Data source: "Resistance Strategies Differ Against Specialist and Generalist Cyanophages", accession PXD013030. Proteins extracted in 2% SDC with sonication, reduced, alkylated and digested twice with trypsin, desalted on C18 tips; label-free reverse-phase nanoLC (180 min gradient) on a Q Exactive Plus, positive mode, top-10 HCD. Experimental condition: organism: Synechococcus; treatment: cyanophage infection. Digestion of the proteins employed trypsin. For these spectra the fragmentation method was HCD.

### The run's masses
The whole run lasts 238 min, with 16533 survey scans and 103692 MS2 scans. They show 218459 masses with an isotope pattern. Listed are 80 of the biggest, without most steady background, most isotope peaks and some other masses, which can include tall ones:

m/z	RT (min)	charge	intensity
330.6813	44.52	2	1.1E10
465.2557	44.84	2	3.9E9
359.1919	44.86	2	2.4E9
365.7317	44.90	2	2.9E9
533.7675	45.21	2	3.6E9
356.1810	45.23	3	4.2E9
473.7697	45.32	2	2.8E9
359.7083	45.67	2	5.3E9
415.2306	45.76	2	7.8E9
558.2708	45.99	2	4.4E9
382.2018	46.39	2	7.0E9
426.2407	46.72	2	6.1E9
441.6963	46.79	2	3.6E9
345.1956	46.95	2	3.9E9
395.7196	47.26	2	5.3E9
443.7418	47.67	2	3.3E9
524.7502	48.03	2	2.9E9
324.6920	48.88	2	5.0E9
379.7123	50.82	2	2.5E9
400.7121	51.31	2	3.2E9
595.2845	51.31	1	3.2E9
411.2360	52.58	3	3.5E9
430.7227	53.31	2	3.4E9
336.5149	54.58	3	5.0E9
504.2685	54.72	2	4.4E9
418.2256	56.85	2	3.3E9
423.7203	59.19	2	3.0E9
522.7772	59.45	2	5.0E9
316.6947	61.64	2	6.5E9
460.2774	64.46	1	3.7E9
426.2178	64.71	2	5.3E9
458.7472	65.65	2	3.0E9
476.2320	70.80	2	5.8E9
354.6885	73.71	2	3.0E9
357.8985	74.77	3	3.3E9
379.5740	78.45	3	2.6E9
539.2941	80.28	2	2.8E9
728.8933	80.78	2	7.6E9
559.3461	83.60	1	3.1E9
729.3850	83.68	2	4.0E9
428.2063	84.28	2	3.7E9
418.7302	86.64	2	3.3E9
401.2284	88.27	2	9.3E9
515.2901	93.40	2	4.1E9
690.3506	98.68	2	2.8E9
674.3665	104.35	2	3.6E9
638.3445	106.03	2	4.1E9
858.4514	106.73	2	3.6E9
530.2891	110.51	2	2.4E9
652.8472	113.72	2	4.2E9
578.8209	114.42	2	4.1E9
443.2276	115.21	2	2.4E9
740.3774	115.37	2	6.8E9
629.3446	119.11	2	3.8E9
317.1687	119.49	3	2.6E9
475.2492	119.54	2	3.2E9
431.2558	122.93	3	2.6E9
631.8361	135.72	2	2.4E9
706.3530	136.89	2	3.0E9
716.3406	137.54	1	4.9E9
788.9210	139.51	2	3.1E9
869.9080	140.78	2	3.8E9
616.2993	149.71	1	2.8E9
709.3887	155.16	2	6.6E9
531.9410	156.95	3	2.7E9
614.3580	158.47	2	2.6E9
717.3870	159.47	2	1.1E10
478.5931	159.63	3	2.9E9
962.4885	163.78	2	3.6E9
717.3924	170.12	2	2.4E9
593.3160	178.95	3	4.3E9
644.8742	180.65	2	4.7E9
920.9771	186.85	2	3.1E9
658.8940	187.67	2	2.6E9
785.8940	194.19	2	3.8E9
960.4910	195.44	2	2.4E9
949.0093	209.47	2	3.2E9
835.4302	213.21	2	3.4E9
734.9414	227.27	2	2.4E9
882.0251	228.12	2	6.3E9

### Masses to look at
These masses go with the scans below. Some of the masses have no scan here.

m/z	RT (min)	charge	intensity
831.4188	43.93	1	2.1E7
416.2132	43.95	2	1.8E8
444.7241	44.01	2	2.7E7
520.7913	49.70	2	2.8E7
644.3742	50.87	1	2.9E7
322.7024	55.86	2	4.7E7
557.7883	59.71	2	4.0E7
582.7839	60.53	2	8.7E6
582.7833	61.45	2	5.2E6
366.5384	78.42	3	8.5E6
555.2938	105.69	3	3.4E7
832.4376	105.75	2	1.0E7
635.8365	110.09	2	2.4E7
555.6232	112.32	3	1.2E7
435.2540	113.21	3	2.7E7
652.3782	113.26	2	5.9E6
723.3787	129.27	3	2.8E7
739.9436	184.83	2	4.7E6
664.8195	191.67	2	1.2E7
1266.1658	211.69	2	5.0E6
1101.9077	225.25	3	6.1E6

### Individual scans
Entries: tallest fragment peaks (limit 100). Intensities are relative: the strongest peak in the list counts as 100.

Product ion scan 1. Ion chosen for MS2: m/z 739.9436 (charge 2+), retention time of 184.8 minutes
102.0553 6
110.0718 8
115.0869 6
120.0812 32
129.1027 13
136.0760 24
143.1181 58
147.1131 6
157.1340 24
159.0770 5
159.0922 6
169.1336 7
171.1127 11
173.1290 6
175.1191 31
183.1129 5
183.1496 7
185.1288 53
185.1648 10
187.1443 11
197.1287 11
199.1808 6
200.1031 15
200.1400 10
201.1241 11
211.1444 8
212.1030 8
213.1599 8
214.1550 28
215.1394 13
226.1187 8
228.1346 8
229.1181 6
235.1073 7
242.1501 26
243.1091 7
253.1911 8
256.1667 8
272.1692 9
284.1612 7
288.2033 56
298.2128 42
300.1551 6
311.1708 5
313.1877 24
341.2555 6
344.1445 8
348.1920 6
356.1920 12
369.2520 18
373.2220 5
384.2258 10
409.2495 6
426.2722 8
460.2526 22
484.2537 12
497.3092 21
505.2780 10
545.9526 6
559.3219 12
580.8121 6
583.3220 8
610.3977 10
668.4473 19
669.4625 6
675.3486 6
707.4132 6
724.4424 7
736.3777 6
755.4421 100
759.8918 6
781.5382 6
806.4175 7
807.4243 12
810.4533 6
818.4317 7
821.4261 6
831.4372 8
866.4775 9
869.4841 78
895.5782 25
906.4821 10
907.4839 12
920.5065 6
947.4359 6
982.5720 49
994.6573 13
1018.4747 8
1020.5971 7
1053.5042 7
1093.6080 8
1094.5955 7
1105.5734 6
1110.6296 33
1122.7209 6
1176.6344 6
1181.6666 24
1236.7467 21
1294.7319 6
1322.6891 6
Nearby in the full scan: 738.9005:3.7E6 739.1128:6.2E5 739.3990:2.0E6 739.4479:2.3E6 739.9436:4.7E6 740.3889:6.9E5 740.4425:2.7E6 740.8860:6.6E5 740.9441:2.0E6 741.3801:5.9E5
Peptide: LALAQLNPVVGDLR (prob. 0.90)
Labelled peaks: 157.13 a2, 169.13 internal PV-CO, 175.12 y1, 185.13 b2, 197.13 internal PV, 200.10 internal AQ, 200.14 internal LN-CO, 201.12 internal DL-CO, 212.10 internal NP, 214.16 internal QL-CO, 228.13 internal LN, 229.12 internal DL, 242.15 internal QL, 256.17 internal ALA, 288.20 y2, 298.21 b3, 311.17 internal NPV, 313.19 internal LAQ, 341.26 a4, 356.19 internal QLN, 369.25 b4, 384.23 internal ALAQ, 426.27 internal LAQL, 460.25 y4, 497.31 b5, 559.32 y5, 610.40 b6, 707.41 b7-NH3, 724.44 b7, 755.44 y7, 869.48 y8, 982.57 y9, 1093.61 y10-NH3, 1110.63 y10, 1181.67 y11

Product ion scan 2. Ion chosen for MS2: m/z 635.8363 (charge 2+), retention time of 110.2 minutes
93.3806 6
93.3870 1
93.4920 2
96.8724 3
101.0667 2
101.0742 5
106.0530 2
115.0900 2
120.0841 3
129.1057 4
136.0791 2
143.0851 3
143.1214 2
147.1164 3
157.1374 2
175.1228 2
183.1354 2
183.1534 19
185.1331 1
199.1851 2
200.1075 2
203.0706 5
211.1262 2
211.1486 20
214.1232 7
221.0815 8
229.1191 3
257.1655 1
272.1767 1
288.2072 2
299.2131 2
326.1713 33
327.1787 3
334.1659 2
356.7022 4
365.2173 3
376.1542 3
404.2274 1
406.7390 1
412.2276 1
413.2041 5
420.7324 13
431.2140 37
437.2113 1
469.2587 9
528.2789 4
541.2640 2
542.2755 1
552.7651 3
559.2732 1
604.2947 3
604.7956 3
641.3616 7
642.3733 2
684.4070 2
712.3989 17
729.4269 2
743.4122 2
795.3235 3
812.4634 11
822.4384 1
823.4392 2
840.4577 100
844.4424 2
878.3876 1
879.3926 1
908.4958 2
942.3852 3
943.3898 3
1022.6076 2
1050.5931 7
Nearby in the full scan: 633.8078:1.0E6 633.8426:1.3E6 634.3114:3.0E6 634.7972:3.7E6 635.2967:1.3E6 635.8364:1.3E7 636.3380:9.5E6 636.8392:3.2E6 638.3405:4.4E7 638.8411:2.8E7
Peptide: LREELAQPLDS (prob. 0.99)
Labelled peaks: 229.12 internal LD, 326.17 internal PLD, 356.70 b6++, 413.20 y4-H2O, 420.73 b7++, 431.21 y4, 469.26 b8++, 528.28 b4, 541.26 y5-H2O, 559.27 y5, 641.36 b5, 684.41 a6, 712.40 b6, 812.46 a7, 840.46 b7, 1050.59 b9

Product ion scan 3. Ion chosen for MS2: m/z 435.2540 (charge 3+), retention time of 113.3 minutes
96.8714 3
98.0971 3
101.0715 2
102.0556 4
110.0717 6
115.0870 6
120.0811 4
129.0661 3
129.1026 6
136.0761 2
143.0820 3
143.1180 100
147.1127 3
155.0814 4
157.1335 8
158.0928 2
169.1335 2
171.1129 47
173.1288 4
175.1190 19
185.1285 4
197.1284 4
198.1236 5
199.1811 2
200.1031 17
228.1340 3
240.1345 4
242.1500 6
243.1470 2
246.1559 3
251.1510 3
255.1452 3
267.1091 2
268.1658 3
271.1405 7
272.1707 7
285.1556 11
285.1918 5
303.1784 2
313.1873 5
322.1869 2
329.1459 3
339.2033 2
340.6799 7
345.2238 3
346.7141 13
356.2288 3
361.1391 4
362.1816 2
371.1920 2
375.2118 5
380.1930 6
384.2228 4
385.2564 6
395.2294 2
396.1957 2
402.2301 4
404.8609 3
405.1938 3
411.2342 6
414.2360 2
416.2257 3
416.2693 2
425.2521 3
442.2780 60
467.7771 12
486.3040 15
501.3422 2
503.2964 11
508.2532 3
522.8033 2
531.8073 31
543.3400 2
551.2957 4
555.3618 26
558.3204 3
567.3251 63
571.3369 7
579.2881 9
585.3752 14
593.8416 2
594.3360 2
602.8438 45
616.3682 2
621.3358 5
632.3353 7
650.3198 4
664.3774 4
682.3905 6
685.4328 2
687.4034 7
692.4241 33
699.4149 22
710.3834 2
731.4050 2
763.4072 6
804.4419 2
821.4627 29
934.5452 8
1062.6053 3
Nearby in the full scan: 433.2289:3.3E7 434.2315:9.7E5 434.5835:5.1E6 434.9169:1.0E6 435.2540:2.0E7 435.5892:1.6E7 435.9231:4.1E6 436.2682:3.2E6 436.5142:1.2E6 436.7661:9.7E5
Peptide: VAAGALEHLPVAR (prob. 0.99)
Labelled peaks: 101.07 internal AG-CO, 102.06 Imm-E, 110.07 Imm-H, 115.09 internal AA-CO, 129.07 internal AG, 143.08 internal AA, 143.12 a2, 157.13 internal AL-CO, 158.09 y1-NH3, 169.13 internal PV-CO, 171.11 b2, 175.12 y1, 185.13 internal AL, 197.13 internal PV, 200.10 internal AAG, 242.15 b3, 246.16 y2, 251.15 internal HL, 267.11 internal EH, 268.17 internal PVA, 271.14 internal AAGA, 313.19 internal AGAL, 345.22 y3, 346.71 y6++, 362.18 internal LEH-H2O, 371.19 internal GALE, 380.19 internal LEH, 402.23 y7-H2O++, 411.23 y7++, 425.25 y4-NH3, 442.28 y4, 467.78 y8++, 503.30 y9++, 522.80 y10-H2O++, 531.81 y10++, 555.36 y5, 558.32 y11-H2O++, 567.33 y11++, 593.84 y12-H2O++, 602.84 y12++, 692.42 y6, 804.44 y7-NH3, 821.46 y7, 934.55 y8, 1062.61 y10

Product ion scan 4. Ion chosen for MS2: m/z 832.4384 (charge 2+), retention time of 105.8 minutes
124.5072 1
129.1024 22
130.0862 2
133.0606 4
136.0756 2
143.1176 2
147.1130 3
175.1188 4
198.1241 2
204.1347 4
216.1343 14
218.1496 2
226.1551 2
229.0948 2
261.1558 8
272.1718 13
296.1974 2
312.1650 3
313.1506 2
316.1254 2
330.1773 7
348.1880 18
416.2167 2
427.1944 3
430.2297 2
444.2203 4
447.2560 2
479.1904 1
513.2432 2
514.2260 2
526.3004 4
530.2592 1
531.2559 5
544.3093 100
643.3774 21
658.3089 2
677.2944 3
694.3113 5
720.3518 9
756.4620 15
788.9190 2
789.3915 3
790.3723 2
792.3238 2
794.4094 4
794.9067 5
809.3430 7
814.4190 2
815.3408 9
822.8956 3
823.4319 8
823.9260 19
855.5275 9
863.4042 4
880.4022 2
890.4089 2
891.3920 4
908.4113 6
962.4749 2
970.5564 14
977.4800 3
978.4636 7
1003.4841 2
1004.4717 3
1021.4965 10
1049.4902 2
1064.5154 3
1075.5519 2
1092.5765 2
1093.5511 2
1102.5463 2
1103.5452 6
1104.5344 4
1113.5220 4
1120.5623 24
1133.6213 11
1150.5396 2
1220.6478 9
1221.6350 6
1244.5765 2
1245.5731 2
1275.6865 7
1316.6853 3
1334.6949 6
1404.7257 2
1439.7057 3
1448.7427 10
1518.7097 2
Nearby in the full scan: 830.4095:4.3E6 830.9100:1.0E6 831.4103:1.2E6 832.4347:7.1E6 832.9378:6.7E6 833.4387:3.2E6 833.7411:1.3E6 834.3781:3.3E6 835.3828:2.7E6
Peptide: SKNNSYDVIVPVSGGK (prob. 0.99)
Labelled peaks: 129.10 y1-H2O, 130.09 y1-NH3, 136.08 Imm-Y, 147.11 y1, 198.12 b2-H2O, 204.13 y2, 216.13 b2, 229.09 internal NN, 261.16 y3, 296.20 internal VPV, 312.17 b3-H2O, 313.15 b3-NH3, 316.13 internal NNS, 330.18 b3, 348.19 y4, 427.19 b4-NH3, 430.23 y5-NH3, 444.22 b4, 447.26 y5, 479.19 internal NNSY, 513.24 b5-H2O, 514.23 b5-NH3, 526.30 y6-H2O, 531.26 b5, 544.31 y6, 643.38 y7, 677.29 b6-NH3, 694.31 b6, 756.46 y8, 788.92 y15++, 792.32 b7-NH3, 809.34 b7, 823.43 precursor-H2O++, 823.93 precursor-NH3++, 855.53 y9, 890.41 b8-H2O, 891.39 b8-NH3, 908.41 b8, 970.56 y10, 1003.48 b9-H2O, 1004.47 b9-NH3, 1021.50 b9, 1102.55 b10-H2O, 1103.55 b10-NH3, 1120.56 b10, 1133.62 y11, 1220.65 y12, 1316.69 b12, 1334.69 y13, 1448.74 y14

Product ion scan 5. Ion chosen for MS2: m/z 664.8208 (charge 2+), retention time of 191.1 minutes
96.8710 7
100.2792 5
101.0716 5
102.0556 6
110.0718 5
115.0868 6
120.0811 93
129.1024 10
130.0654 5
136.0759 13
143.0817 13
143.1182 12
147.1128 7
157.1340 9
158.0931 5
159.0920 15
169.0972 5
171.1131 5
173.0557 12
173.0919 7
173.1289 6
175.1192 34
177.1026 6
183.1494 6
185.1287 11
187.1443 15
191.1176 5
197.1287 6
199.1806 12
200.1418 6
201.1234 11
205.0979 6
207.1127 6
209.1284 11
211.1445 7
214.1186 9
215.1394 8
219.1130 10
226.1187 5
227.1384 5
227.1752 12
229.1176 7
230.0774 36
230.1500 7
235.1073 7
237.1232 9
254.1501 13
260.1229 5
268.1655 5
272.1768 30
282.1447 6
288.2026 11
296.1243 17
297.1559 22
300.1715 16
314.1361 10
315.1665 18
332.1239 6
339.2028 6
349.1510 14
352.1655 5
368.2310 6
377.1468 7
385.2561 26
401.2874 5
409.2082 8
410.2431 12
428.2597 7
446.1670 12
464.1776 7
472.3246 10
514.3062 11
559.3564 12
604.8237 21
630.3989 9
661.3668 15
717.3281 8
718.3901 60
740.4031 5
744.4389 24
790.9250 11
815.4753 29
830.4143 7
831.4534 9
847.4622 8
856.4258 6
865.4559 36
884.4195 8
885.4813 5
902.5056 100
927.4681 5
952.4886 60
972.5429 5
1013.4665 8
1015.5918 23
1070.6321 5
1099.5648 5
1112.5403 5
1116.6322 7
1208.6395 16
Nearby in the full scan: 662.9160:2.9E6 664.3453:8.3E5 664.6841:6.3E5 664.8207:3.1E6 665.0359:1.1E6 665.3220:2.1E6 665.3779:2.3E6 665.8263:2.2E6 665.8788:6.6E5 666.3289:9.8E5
Peptide: DGGFSFGFEPIR (prob. 0.99)
Labelled peaks: 102.06 Imm-E, 120.08 Imm-F, 158.09 y1-NH3, 173.06 b2, 175.12 y1, 230.08 b3, 288.20 y2, 349.15 a4, 352.17 internal FGF, 368.23 y3-NH3, 377.15 b4, 385.26 y3, 446.17 b5-H2O, 464.18 b5, 661.37 y5, 718.39 y6, 865.46 y7, 952.49 y8, 1099.56 y9
Looks chimeric with: AAATISANASAIIR/2 at m/z 665.38, with 143.08 b2, 214.12 b3, 315.17 b4, 401.29 y3, 472.32 y4, 559.36 y5, 744.44 y7, 815.48 y8, 902.51 y9, 1015.59 y10, 1116.63 y11

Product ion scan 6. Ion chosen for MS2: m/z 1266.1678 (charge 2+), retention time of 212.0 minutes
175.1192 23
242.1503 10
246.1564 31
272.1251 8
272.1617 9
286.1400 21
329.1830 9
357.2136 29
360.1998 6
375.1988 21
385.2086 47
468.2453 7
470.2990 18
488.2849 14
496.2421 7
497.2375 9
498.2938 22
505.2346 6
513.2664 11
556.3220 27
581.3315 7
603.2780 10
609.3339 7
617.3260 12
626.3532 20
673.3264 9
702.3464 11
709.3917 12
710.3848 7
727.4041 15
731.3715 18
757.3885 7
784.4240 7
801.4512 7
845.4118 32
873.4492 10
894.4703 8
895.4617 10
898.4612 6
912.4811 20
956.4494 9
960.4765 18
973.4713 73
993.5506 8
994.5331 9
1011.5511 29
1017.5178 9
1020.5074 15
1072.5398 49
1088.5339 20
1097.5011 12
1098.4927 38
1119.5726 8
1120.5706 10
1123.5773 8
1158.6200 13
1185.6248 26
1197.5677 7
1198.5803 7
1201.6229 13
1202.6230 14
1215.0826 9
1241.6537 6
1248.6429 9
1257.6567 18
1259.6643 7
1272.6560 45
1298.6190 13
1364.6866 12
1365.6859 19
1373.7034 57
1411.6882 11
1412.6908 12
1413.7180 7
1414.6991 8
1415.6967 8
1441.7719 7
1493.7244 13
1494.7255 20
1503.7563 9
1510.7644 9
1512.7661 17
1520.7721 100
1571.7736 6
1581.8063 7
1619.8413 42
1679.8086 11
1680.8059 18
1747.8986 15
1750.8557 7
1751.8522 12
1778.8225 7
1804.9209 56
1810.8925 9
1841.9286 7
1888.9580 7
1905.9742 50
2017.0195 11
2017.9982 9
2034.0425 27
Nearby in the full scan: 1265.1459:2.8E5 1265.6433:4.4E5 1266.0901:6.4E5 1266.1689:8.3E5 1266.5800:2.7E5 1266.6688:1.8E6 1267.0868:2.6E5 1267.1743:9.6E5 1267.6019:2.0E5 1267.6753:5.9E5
Peptide: LGDVIQTGQVFTSLVQNNELEAR (prob. 0.90)
Labelled peaks: 175.12 y1, 242.15 internal IQ, 246.16 y2, 272.13 internal GDV, 286.14 b3, 357.21 a4, 375.20 y3, 385.21 b4, 470.30 a5, 488.28 y4, 498.29 b5, 617.33 y5, 626.35 b6, 709.39 b7-H2O, 727.40 b7, 731.37 y6, 784.42 b8, 845.41 y7, 894.47 b9-H2O, 895.46 b9-NH3, 912.48 b9, 956.45 y8-NH3, 973.47 y8, 1011.55 b10, 1017.52 y18++, 1072.54 y9, 1158.62 b11, 1185.62 y10, 1241.65 b12-H2O, 1257.66 precursor-NH3++, 1259.66 b12, 1272.66 y11, 1373.70 y12, 1441.77 b14-H2O, 1503.76 y13-NH3, 1520.77 y13, 1619.84 y14, 1747.90 y15, 1804.92 y16, 1888.96 y17-NH3, 1905.97 y17, 2034.04 y18

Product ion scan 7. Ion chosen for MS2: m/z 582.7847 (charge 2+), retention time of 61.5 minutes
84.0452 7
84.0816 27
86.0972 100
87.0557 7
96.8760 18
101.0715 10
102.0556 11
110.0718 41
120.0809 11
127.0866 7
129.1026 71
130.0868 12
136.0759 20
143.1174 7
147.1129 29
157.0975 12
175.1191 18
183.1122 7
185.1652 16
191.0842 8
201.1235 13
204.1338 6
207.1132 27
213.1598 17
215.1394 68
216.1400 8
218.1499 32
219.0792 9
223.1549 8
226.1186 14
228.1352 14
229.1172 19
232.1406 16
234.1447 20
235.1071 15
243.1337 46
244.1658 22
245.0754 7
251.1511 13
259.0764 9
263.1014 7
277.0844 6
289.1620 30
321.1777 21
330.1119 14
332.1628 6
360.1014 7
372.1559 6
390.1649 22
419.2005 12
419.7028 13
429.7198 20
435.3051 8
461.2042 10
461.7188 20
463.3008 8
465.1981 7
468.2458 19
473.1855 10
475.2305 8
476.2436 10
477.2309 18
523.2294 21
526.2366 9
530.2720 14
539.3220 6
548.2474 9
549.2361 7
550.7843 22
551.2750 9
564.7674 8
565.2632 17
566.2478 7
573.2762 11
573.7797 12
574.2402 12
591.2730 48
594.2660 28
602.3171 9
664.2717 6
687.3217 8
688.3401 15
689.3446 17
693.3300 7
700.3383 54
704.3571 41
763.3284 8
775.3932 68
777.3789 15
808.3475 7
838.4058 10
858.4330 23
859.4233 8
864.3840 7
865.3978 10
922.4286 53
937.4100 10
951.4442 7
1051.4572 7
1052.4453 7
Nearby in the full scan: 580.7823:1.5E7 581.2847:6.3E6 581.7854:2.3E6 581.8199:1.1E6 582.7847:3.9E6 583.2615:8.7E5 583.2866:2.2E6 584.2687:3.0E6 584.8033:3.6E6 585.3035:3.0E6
Peptide: LEM[+15.9949]ALNSGDAK (prob. 0.99)
Labelled peaks: 84.05 Imm-E-H2O, 84.08 Imm-K-NH3, 86.10 Imm-L/I, 87.06 Imm-N, 102.06 Imm-E, 129.10 y1-H2O, 130.09 y1-NH3, 147.11 y1, 201.12 y2-NH3, 215.14 a2, 218.15 y2, 243.13 b2, 332.16 internal M[+15.9949]AL, 372.16 b3-H2O, 390.16 b3, 429.72 y9-CH4SO++, 461.20 b4, 461.72 y9++, 477.23 y5, 526.24 y10++, 550.78 precursor-CH4SO++, 573.78 precursor-H2O++, 574.24 y6-NH3, 591.27 y6, 688.34 b6, 704.36 y7, 775.39 y8, 858.43 y9-CH4SO, 922.43 y9

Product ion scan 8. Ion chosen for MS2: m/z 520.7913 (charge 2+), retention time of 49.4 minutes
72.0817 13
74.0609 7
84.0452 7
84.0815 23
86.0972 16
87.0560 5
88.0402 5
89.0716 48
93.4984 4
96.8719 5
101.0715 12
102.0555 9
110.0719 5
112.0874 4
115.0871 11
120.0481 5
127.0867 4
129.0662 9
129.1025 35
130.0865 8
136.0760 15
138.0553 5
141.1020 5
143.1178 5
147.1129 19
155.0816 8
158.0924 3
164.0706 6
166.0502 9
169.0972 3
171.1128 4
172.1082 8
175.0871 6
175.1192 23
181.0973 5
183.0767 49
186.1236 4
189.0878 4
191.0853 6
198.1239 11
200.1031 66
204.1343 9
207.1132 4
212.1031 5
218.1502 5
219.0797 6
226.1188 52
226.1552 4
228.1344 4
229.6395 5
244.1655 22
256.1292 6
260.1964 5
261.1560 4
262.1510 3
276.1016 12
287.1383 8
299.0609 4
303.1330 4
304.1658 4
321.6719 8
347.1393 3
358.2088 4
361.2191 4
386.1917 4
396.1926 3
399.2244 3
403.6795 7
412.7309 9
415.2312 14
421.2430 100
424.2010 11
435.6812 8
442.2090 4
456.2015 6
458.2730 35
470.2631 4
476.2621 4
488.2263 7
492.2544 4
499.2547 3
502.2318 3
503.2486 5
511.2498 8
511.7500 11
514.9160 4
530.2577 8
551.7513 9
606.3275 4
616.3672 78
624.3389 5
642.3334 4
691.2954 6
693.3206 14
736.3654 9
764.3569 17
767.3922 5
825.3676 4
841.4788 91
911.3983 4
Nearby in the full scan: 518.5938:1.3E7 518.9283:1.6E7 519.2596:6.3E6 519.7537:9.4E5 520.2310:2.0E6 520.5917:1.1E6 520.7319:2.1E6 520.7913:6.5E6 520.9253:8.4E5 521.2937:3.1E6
Peptide: AQPQPTTVAK (prob. 0.85)
Labelled peaks: 72.08 Imm-V, 74.06 Imm-T, 84.05 Imm-Q-NH3, 84.08 Imm-K-NH3, 101.07 Imm-Q, 129.10 y1-H2O, 130.09 y1-NH3, 147.11 y1, 172.11 a2, 183.08 b2-NH3, 200.10 b2, 218.15 y2, 399.22 internal PTTV, 412.73 y8-NH3++, 421.24 y8++, 470.26 internal PTTVA, 476.26 y9-H2O++, 616.37 y6, 624.34 internal PQPTTV, 841.48 y8

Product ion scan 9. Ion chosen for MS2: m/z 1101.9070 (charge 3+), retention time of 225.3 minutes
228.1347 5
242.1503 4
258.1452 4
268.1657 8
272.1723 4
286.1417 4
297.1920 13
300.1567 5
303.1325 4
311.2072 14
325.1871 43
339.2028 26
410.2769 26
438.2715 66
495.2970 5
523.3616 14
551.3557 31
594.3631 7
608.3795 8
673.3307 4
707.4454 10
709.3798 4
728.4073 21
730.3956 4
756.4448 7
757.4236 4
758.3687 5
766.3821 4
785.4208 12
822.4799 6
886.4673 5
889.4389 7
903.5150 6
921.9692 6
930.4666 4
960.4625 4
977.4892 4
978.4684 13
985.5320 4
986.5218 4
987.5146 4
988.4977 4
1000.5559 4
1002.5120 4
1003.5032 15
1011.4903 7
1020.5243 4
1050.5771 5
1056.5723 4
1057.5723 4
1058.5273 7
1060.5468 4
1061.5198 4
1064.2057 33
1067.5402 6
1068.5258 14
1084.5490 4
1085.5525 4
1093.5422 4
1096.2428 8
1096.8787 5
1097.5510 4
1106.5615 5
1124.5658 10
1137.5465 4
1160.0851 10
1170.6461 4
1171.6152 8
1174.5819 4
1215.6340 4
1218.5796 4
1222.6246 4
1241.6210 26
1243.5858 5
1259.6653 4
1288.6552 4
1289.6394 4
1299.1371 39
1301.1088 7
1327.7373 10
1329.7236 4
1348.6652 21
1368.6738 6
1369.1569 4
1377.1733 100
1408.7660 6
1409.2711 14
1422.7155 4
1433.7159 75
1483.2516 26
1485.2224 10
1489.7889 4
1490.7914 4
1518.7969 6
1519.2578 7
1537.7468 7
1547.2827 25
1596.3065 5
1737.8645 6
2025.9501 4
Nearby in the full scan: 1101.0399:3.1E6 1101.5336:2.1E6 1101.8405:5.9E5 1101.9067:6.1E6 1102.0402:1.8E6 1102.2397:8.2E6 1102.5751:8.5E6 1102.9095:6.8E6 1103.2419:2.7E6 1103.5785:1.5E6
Peptide: LPGAVIGVDYALEYGTDRLEIQSDALTGNPR (prob. 0.98)
Labelled peaks: 228.13 internal GAV, 242.15 internal IQ, 268.17 b3, 272.17 y2, 300.16 internal DAL, 311.21 a4, 325.19 internal PGAV, 339.20 b4, 410.28 a5, 438.27 b5, 495.30 internal PGAVIG, 523.36 a6, 551.36 b6, 608.38 b7, 707.45 b8, 728.41 y7, 785.42 y14++, 822.48 b9, 921.97 y17++, 930.47 y9, 985.53 b10, 1003.50 y18++, 1056.57 b11, 1057.57 b11 13C, 1058.53 y10, 1064.21 y30+++, 1124.57 y20++, 1160.09 y21++, 1171.62 y11, 1222.62 b23-NH3++, 1241.62 y22++, 1288.66 b24++, 1299.14 y23++, 1348.67 y24++, 1368.67 y25-NH3++, 1377.17 y25++, 1422.72 b27-NH3++, 1433.72 y26++, 1483.25 y27++, 1490.79 a15, 1518.80 b15, 1547.28 y29++

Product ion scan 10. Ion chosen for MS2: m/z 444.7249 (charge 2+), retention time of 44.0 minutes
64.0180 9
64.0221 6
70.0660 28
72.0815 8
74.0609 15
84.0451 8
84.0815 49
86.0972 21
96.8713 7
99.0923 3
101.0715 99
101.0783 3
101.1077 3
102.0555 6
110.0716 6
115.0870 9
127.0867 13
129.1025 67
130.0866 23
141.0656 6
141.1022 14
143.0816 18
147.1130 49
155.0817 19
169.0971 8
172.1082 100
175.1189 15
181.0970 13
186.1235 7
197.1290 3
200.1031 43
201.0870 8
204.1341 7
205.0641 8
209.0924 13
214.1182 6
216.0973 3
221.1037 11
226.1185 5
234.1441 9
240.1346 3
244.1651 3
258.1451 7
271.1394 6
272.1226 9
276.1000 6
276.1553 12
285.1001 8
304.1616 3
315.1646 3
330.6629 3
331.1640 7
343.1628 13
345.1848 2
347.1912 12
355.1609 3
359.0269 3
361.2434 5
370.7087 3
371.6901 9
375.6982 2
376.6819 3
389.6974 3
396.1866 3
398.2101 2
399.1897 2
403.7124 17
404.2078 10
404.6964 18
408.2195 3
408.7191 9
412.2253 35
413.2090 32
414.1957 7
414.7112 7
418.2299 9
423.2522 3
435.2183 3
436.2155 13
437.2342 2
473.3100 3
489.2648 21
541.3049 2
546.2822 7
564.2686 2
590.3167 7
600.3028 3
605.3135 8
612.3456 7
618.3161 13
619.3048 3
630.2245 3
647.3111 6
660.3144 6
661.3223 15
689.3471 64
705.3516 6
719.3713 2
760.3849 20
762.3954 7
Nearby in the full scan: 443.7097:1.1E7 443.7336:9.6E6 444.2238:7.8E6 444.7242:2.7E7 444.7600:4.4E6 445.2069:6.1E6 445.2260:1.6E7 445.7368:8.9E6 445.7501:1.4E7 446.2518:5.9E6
Peptide: [+57.0215]-AAAEAAAEK (prob. 0.85)
Labelled peaks: 84.05 Imm-E-H2O, 84.08 Imm-K-NH3, 101.07 a1, 101.11 Imm-K, 102.06 Imm-E, 129.10 y1-H2O, 130.09 y1-NH3, 147.11 y1, 172.11 a2, 200.10 b2, 214.12 internal AAA, 258.15 y2-H2O, 271.14 b3, 272.12 internal AAE, 276.16 y2, 343.16 internal AAEA, 347.19 y3, 371.69 y8-H2O++, 418.23 y4, 436.22 precursor-NH3++, 489.26 y5, 600.30 y6-H2O, 618.32 y6, 689.35 y7, 760.38 y8

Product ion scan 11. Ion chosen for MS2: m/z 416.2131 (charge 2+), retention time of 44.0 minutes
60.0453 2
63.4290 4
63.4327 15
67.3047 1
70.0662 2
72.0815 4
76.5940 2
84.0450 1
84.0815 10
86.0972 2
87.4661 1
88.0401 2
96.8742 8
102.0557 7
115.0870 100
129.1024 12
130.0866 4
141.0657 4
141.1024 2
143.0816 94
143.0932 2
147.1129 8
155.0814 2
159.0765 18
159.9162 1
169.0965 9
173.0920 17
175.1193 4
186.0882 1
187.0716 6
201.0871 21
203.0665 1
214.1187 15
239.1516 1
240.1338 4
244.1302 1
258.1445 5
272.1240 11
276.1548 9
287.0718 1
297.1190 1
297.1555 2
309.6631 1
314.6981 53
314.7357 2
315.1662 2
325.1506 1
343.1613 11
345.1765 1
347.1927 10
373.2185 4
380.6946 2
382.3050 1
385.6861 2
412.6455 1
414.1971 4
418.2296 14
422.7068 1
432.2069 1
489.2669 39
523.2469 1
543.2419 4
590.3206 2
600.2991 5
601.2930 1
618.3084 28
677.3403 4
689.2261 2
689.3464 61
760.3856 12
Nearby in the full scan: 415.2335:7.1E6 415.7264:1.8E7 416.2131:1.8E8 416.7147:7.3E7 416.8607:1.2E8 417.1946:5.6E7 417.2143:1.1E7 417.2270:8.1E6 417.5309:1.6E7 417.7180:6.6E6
Compared with scan 10, the neutral mass is about 57.02 Da lighter. The peaks in common include that scan's y1, y2, y3, y4, y5, y6, y7 and y8. Moved by the same mass: scan 10's b2 to 143.08, b3 to 214.12.
Peptide: AAAEAAAEK (prob. 0.99)
Labelled peaks: 84.05 Imm-E-H2O, 84.08 Imm-K-NH3, 102.06 Imm-E, 115.09 a2, 129.10 y1-H2O, 130.09 y1-NH3, 143.08 b2, 147.11 y1, 173.09 internal AE-CO, 201.09 internal AE, 214.12 b3, 258.14 y2-H2O, 272.12 internal AAE, 276.15 y2, 315.17 a4, 325.15 b4-H2O, 343.16 b4, 345.18 y7++, 347.19 y3, 380.69 y8++, 414.20 b5, 418.23 y4, 489.27 y5, 600.30 y6-H2O, 618.31 y6, 689.35 y7, 760.39 y8

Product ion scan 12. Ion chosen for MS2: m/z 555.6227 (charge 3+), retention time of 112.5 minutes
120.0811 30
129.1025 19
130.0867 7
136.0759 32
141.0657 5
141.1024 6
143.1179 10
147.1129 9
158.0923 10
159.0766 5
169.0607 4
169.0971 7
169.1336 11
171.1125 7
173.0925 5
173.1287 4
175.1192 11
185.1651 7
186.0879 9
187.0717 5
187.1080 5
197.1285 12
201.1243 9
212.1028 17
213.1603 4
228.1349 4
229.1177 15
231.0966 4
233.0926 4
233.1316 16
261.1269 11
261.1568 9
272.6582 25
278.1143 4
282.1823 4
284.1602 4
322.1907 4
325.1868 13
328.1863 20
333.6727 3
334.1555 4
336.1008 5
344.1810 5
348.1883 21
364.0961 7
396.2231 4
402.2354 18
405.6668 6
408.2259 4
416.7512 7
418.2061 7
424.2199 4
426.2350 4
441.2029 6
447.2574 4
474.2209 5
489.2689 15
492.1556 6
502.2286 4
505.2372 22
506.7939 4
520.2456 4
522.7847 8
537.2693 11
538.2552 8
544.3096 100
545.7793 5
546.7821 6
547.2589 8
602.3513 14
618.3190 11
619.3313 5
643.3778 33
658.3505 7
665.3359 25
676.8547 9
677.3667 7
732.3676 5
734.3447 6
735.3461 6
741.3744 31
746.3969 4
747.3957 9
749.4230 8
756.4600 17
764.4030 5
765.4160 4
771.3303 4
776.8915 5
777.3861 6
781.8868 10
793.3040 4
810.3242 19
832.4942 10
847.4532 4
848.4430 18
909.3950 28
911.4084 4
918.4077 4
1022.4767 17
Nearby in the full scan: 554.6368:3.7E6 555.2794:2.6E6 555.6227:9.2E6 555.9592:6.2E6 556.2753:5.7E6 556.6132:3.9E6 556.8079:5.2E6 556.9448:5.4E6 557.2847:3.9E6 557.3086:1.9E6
Against scan 4, the neutral mass is about 0.98 Da heavier. The peaks in common include that scan's y1, y3, y4, y5, y6, y7 and y8. Moved by the same mass: scan 4's b7 to 810.32, b8 to 909.40, b9 to 1022.48.
Peptide: SKNN[+0.9840]SYDVIVPVSGGK (prob. 0.50) or SKN[+0.9840]NSYDVIVPVSGGK (prob. 0.45)
The fragments leave the site open.
Labelled peaks for the first candidate: 129.10 y1-H2O, 130.09 y1-NH3, 136.08 Imm-Y, 147.11 y1, 187.11 y2-NH3, 261.16 y3, 272.66 y6++, 284.16 internal PVS, 322.19 y7++, 328.19 internal DVI, 348.19 y4, 405.67 b7++, 447.26 y5, 544.31 y6, 643.38 y7, 756.46 y8, 793.30 b7-NH3, 810.32 b7, 909.40 b8, 1022.48 b9

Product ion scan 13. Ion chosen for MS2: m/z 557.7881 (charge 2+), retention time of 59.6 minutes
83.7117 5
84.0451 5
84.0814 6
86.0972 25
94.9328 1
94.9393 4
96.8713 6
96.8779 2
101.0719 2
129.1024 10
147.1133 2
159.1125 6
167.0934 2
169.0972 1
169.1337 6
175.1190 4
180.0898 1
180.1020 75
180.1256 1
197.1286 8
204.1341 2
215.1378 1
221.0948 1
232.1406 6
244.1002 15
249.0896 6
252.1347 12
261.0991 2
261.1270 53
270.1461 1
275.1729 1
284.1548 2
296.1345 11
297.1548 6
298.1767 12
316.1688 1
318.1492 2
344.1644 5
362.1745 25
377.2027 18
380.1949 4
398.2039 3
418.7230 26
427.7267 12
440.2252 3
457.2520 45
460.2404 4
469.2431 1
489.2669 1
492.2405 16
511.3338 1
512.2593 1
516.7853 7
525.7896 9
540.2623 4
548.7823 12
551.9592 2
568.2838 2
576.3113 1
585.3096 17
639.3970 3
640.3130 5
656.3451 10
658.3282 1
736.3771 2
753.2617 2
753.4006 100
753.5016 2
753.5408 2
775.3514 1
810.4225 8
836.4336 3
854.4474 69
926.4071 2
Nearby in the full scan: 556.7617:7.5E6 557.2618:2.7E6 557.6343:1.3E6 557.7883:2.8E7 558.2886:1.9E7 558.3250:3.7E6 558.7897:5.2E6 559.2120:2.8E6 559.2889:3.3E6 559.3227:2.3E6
Peptide: LM[+15.9949]TPAQPQGR (prob. 0.99)
Labelled peaks: 84.05 Imm-Q-NH3, 86.10 Imm-L/I, 101.07 Imm-Q, 169.10 internal PA, 175.12 y1, 197.13 b2-CH4SO, 221.09 internal M[+15.9949]T-CO, 232.14 y2, 249.09 internal M[+15.9949]T, 252.13 internal TPA-H2O, 261.13 b2, 270.15 internal TPA, 297.15 internal PAQ, 298.18 b3-CH4SO, 344.16 b3-H2O, 362.17 b3, 377.20 y7++, 398.20 internal TPAQ, 418.72 y8-H2O++, 427.73 y8++, 440.23 y4-NH3, 457.25 y4, 492.24 y9-H2O++, 512.26 b5-H2O, 525.79 precursor-CH4SO++, 548.78 precursor-H2O++, 568.28 y5-NH3, 585.31 y5, 640.31 b6-H2O, 656.35 y6, 658.33 b6, 736.38 y7-NH3, 753.40 y7, 836.43 y8-H2O, 854.45 y8

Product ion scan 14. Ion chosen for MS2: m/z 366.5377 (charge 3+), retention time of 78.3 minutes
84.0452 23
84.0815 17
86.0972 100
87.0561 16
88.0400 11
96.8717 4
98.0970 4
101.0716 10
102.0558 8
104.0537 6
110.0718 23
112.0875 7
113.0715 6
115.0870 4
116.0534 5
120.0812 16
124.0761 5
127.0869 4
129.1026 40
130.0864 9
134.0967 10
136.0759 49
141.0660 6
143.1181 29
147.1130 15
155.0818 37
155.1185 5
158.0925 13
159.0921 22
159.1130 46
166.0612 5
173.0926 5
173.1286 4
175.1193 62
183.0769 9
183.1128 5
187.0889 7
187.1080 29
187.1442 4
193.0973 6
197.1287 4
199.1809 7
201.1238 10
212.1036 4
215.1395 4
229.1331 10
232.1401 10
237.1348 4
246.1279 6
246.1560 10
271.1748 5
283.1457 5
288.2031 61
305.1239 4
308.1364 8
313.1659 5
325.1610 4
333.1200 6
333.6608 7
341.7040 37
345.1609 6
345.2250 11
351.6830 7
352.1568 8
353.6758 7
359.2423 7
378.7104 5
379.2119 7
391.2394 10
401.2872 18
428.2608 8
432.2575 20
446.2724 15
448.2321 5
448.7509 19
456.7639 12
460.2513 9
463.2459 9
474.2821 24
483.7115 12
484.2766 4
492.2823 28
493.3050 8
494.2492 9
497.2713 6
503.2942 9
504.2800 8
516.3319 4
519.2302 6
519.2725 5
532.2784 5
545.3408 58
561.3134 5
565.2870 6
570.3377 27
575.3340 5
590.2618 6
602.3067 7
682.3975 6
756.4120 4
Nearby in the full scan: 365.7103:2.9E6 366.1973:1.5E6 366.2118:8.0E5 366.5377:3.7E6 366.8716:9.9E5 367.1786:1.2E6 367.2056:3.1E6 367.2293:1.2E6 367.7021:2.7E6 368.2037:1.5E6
Peptide: NARPNAWLR (prob. 0.99)
Labelled peaks: 86.10 Imm-L/I, 87.06 a1, 112.09 Imm-R-NH3, 158.09 a2, 159.09 Imm-W, 175.12 y1, 229.13 y3-NH3++, 271.17 y2-NH3, 288.20 y2, 325.16 b3-NH3, 378.71 y6++, 456.76 y7++, 474.28 y3, 492.28 y8++, 756.41 y6

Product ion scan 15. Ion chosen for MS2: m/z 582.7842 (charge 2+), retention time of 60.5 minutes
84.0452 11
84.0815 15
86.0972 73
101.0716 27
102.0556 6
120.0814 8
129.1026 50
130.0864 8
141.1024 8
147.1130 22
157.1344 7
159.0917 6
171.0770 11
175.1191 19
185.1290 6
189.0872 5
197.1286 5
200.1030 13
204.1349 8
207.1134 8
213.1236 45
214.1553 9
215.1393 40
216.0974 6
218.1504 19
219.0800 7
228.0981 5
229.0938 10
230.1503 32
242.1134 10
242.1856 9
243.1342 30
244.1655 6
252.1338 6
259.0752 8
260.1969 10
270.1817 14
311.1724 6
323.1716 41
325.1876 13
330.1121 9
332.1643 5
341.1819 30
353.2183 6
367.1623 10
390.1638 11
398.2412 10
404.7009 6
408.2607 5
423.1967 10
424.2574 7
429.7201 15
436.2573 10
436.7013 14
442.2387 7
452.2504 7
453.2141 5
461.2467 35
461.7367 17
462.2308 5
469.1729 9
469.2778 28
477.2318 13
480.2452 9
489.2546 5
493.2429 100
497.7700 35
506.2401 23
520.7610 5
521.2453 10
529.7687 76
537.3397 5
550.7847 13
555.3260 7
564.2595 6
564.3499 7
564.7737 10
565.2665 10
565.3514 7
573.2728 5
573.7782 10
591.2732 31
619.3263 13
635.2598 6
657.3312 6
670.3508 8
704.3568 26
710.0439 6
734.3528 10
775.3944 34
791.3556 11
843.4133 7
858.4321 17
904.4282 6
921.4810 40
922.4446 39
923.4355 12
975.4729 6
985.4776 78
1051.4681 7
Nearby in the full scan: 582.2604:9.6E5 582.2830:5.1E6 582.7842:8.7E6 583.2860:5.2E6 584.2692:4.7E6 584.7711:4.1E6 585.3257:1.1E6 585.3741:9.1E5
Same precursor as scan 7. The peaks in common include that scan's b2, y1, y2, y5, y6, y7 and y8.
Peptide: LEM[+15.9949]ALNSGDAK (prob. 0.99)
Labelled peaks: 84.05 Imm-E-H2O, 84.08 Imm-K-NH3, 86.10 Imm-L/I, 102.06 Imm-E, 129.10 y1-H2O, 130.09 y1-NH3, 147.11 y1, 215.14 a2, 218.15 y2, 243.13 b2, 332.16 internal M[+15.9949]AL, 477.23 y5, 550.78 precursor-CH4SO++, 573.78 precursor-H2O++, 591.27 y6, 704.36 y7, 775.39 y8, 858.43 y9-CH4SO, 904.43 y9-H2O, 1051.47 y10

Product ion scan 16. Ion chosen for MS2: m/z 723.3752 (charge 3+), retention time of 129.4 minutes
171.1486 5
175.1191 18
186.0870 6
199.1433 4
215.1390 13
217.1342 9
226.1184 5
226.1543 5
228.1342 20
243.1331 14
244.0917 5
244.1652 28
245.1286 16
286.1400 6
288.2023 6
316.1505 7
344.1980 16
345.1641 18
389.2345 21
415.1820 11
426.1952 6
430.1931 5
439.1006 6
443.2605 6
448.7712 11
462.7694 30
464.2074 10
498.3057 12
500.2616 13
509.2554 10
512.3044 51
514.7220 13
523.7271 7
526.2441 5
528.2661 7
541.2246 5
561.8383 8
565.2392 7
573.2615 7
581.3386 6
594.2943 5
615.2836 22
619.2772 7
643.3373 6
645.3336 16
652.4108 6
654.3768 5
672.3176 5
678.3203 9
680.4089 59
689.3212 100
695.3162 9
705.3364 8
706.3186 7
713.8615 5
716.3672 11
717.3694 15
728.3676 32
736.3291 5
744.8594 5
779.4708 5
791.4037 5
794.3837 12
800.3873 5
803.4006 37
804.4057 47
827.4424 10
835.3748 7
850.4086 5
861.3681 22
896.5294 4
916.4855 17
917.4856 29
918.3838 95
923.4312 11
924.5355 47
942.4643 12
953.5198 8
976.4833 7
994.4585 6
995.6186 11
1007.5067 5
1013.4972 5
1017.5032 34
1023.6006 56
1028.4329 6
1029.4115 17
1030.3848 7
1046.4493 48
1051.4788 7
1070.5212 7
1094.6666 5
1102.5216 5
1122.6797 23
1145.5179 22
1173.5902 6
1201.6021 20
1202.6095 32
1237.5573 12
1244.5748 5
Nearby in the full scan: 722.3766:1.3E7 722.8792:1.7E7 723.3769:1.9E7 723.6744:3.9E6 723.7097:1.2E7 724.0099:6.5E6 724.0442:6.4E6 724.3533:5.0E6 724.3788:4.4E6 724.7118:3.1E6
Peptide: VVREPVPFVVQGGDPQSSDR (prob. 0.99)
Labelled peaks: 171.15 a2, 175.12 y1, 186.09 internal QG, 199.14 b2, 217.13 internal PF-CO, 226.12 internal PQ, 228.13 internal VQ, 245.13 internal PF, 344.20 internal VPF, 345.16 y6++, 389.23 b7++, 462.77 b8++, 464.21 y4, 512.30 b9++, 514.72 y10-H2O++, 523.73 y10++, 561.84 b10++, 573.26 y11++, 581.34 b5, 652.41 a6, 654.38 b12++, 680.41 b6, 689.32 y6, 717.37 precursor-H2O+++, 744.86 y14++, 794.38 y15++, 861.37 y8, 896.53 a8, 918.38 y9, 924.54 b8, 976.48 y18-H2O++, 1023.60 b9, 1028.43 y10-H2O, 1029.41 y10-NH3, 1046.45 y10, 1094.67 a10, 1122.68 b10, 1145.52 y11, 1244.57 y12

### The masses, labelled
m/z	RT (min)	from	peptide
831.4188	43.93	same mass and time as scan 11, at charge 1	AAAEAAAEK
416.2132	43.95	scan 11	AAAEAAAEK
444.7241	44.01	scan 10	[+57.0215]-AAAEAAAEK
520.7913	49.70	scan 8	AQPQPTTVAK
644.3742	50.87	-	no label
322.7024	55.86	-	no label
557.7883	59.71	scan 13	LM[+15.9949]TPAQPQGR
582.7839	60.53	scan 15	LEM[+15.9949]ALNSGDAK
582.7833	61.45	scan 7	LEM[+15.9949]ALNSGDAK
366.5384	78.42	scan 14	NARPNAWLR
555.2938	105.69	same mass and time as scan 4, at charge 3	SKNNSYDVIVPVSGGK
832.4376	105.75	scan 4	SKNNSYDVIVPVSGGK
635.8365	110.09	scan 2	LREELAQPLDS
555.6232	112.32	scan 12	SKNN[+0.9840]SYDVIVPVSGGK (site uncertain)
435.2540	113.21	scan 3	VAAGALEHLPVAR
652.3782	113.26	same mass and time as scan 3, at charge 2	VAAGALEHLPVAR
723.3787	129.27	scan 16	VVREPVPFVVQGGDPQSSDR
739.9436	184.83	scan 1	LALAQLNPVVGDLR
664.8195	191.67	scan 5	DGGFSFGFEPIR
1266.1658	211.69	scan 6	LGDVIQTGQVFTSLVQNNELEAR
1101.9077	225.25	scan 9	LPGAVIGVDYALEYGTDRLEIQSDALTGNPR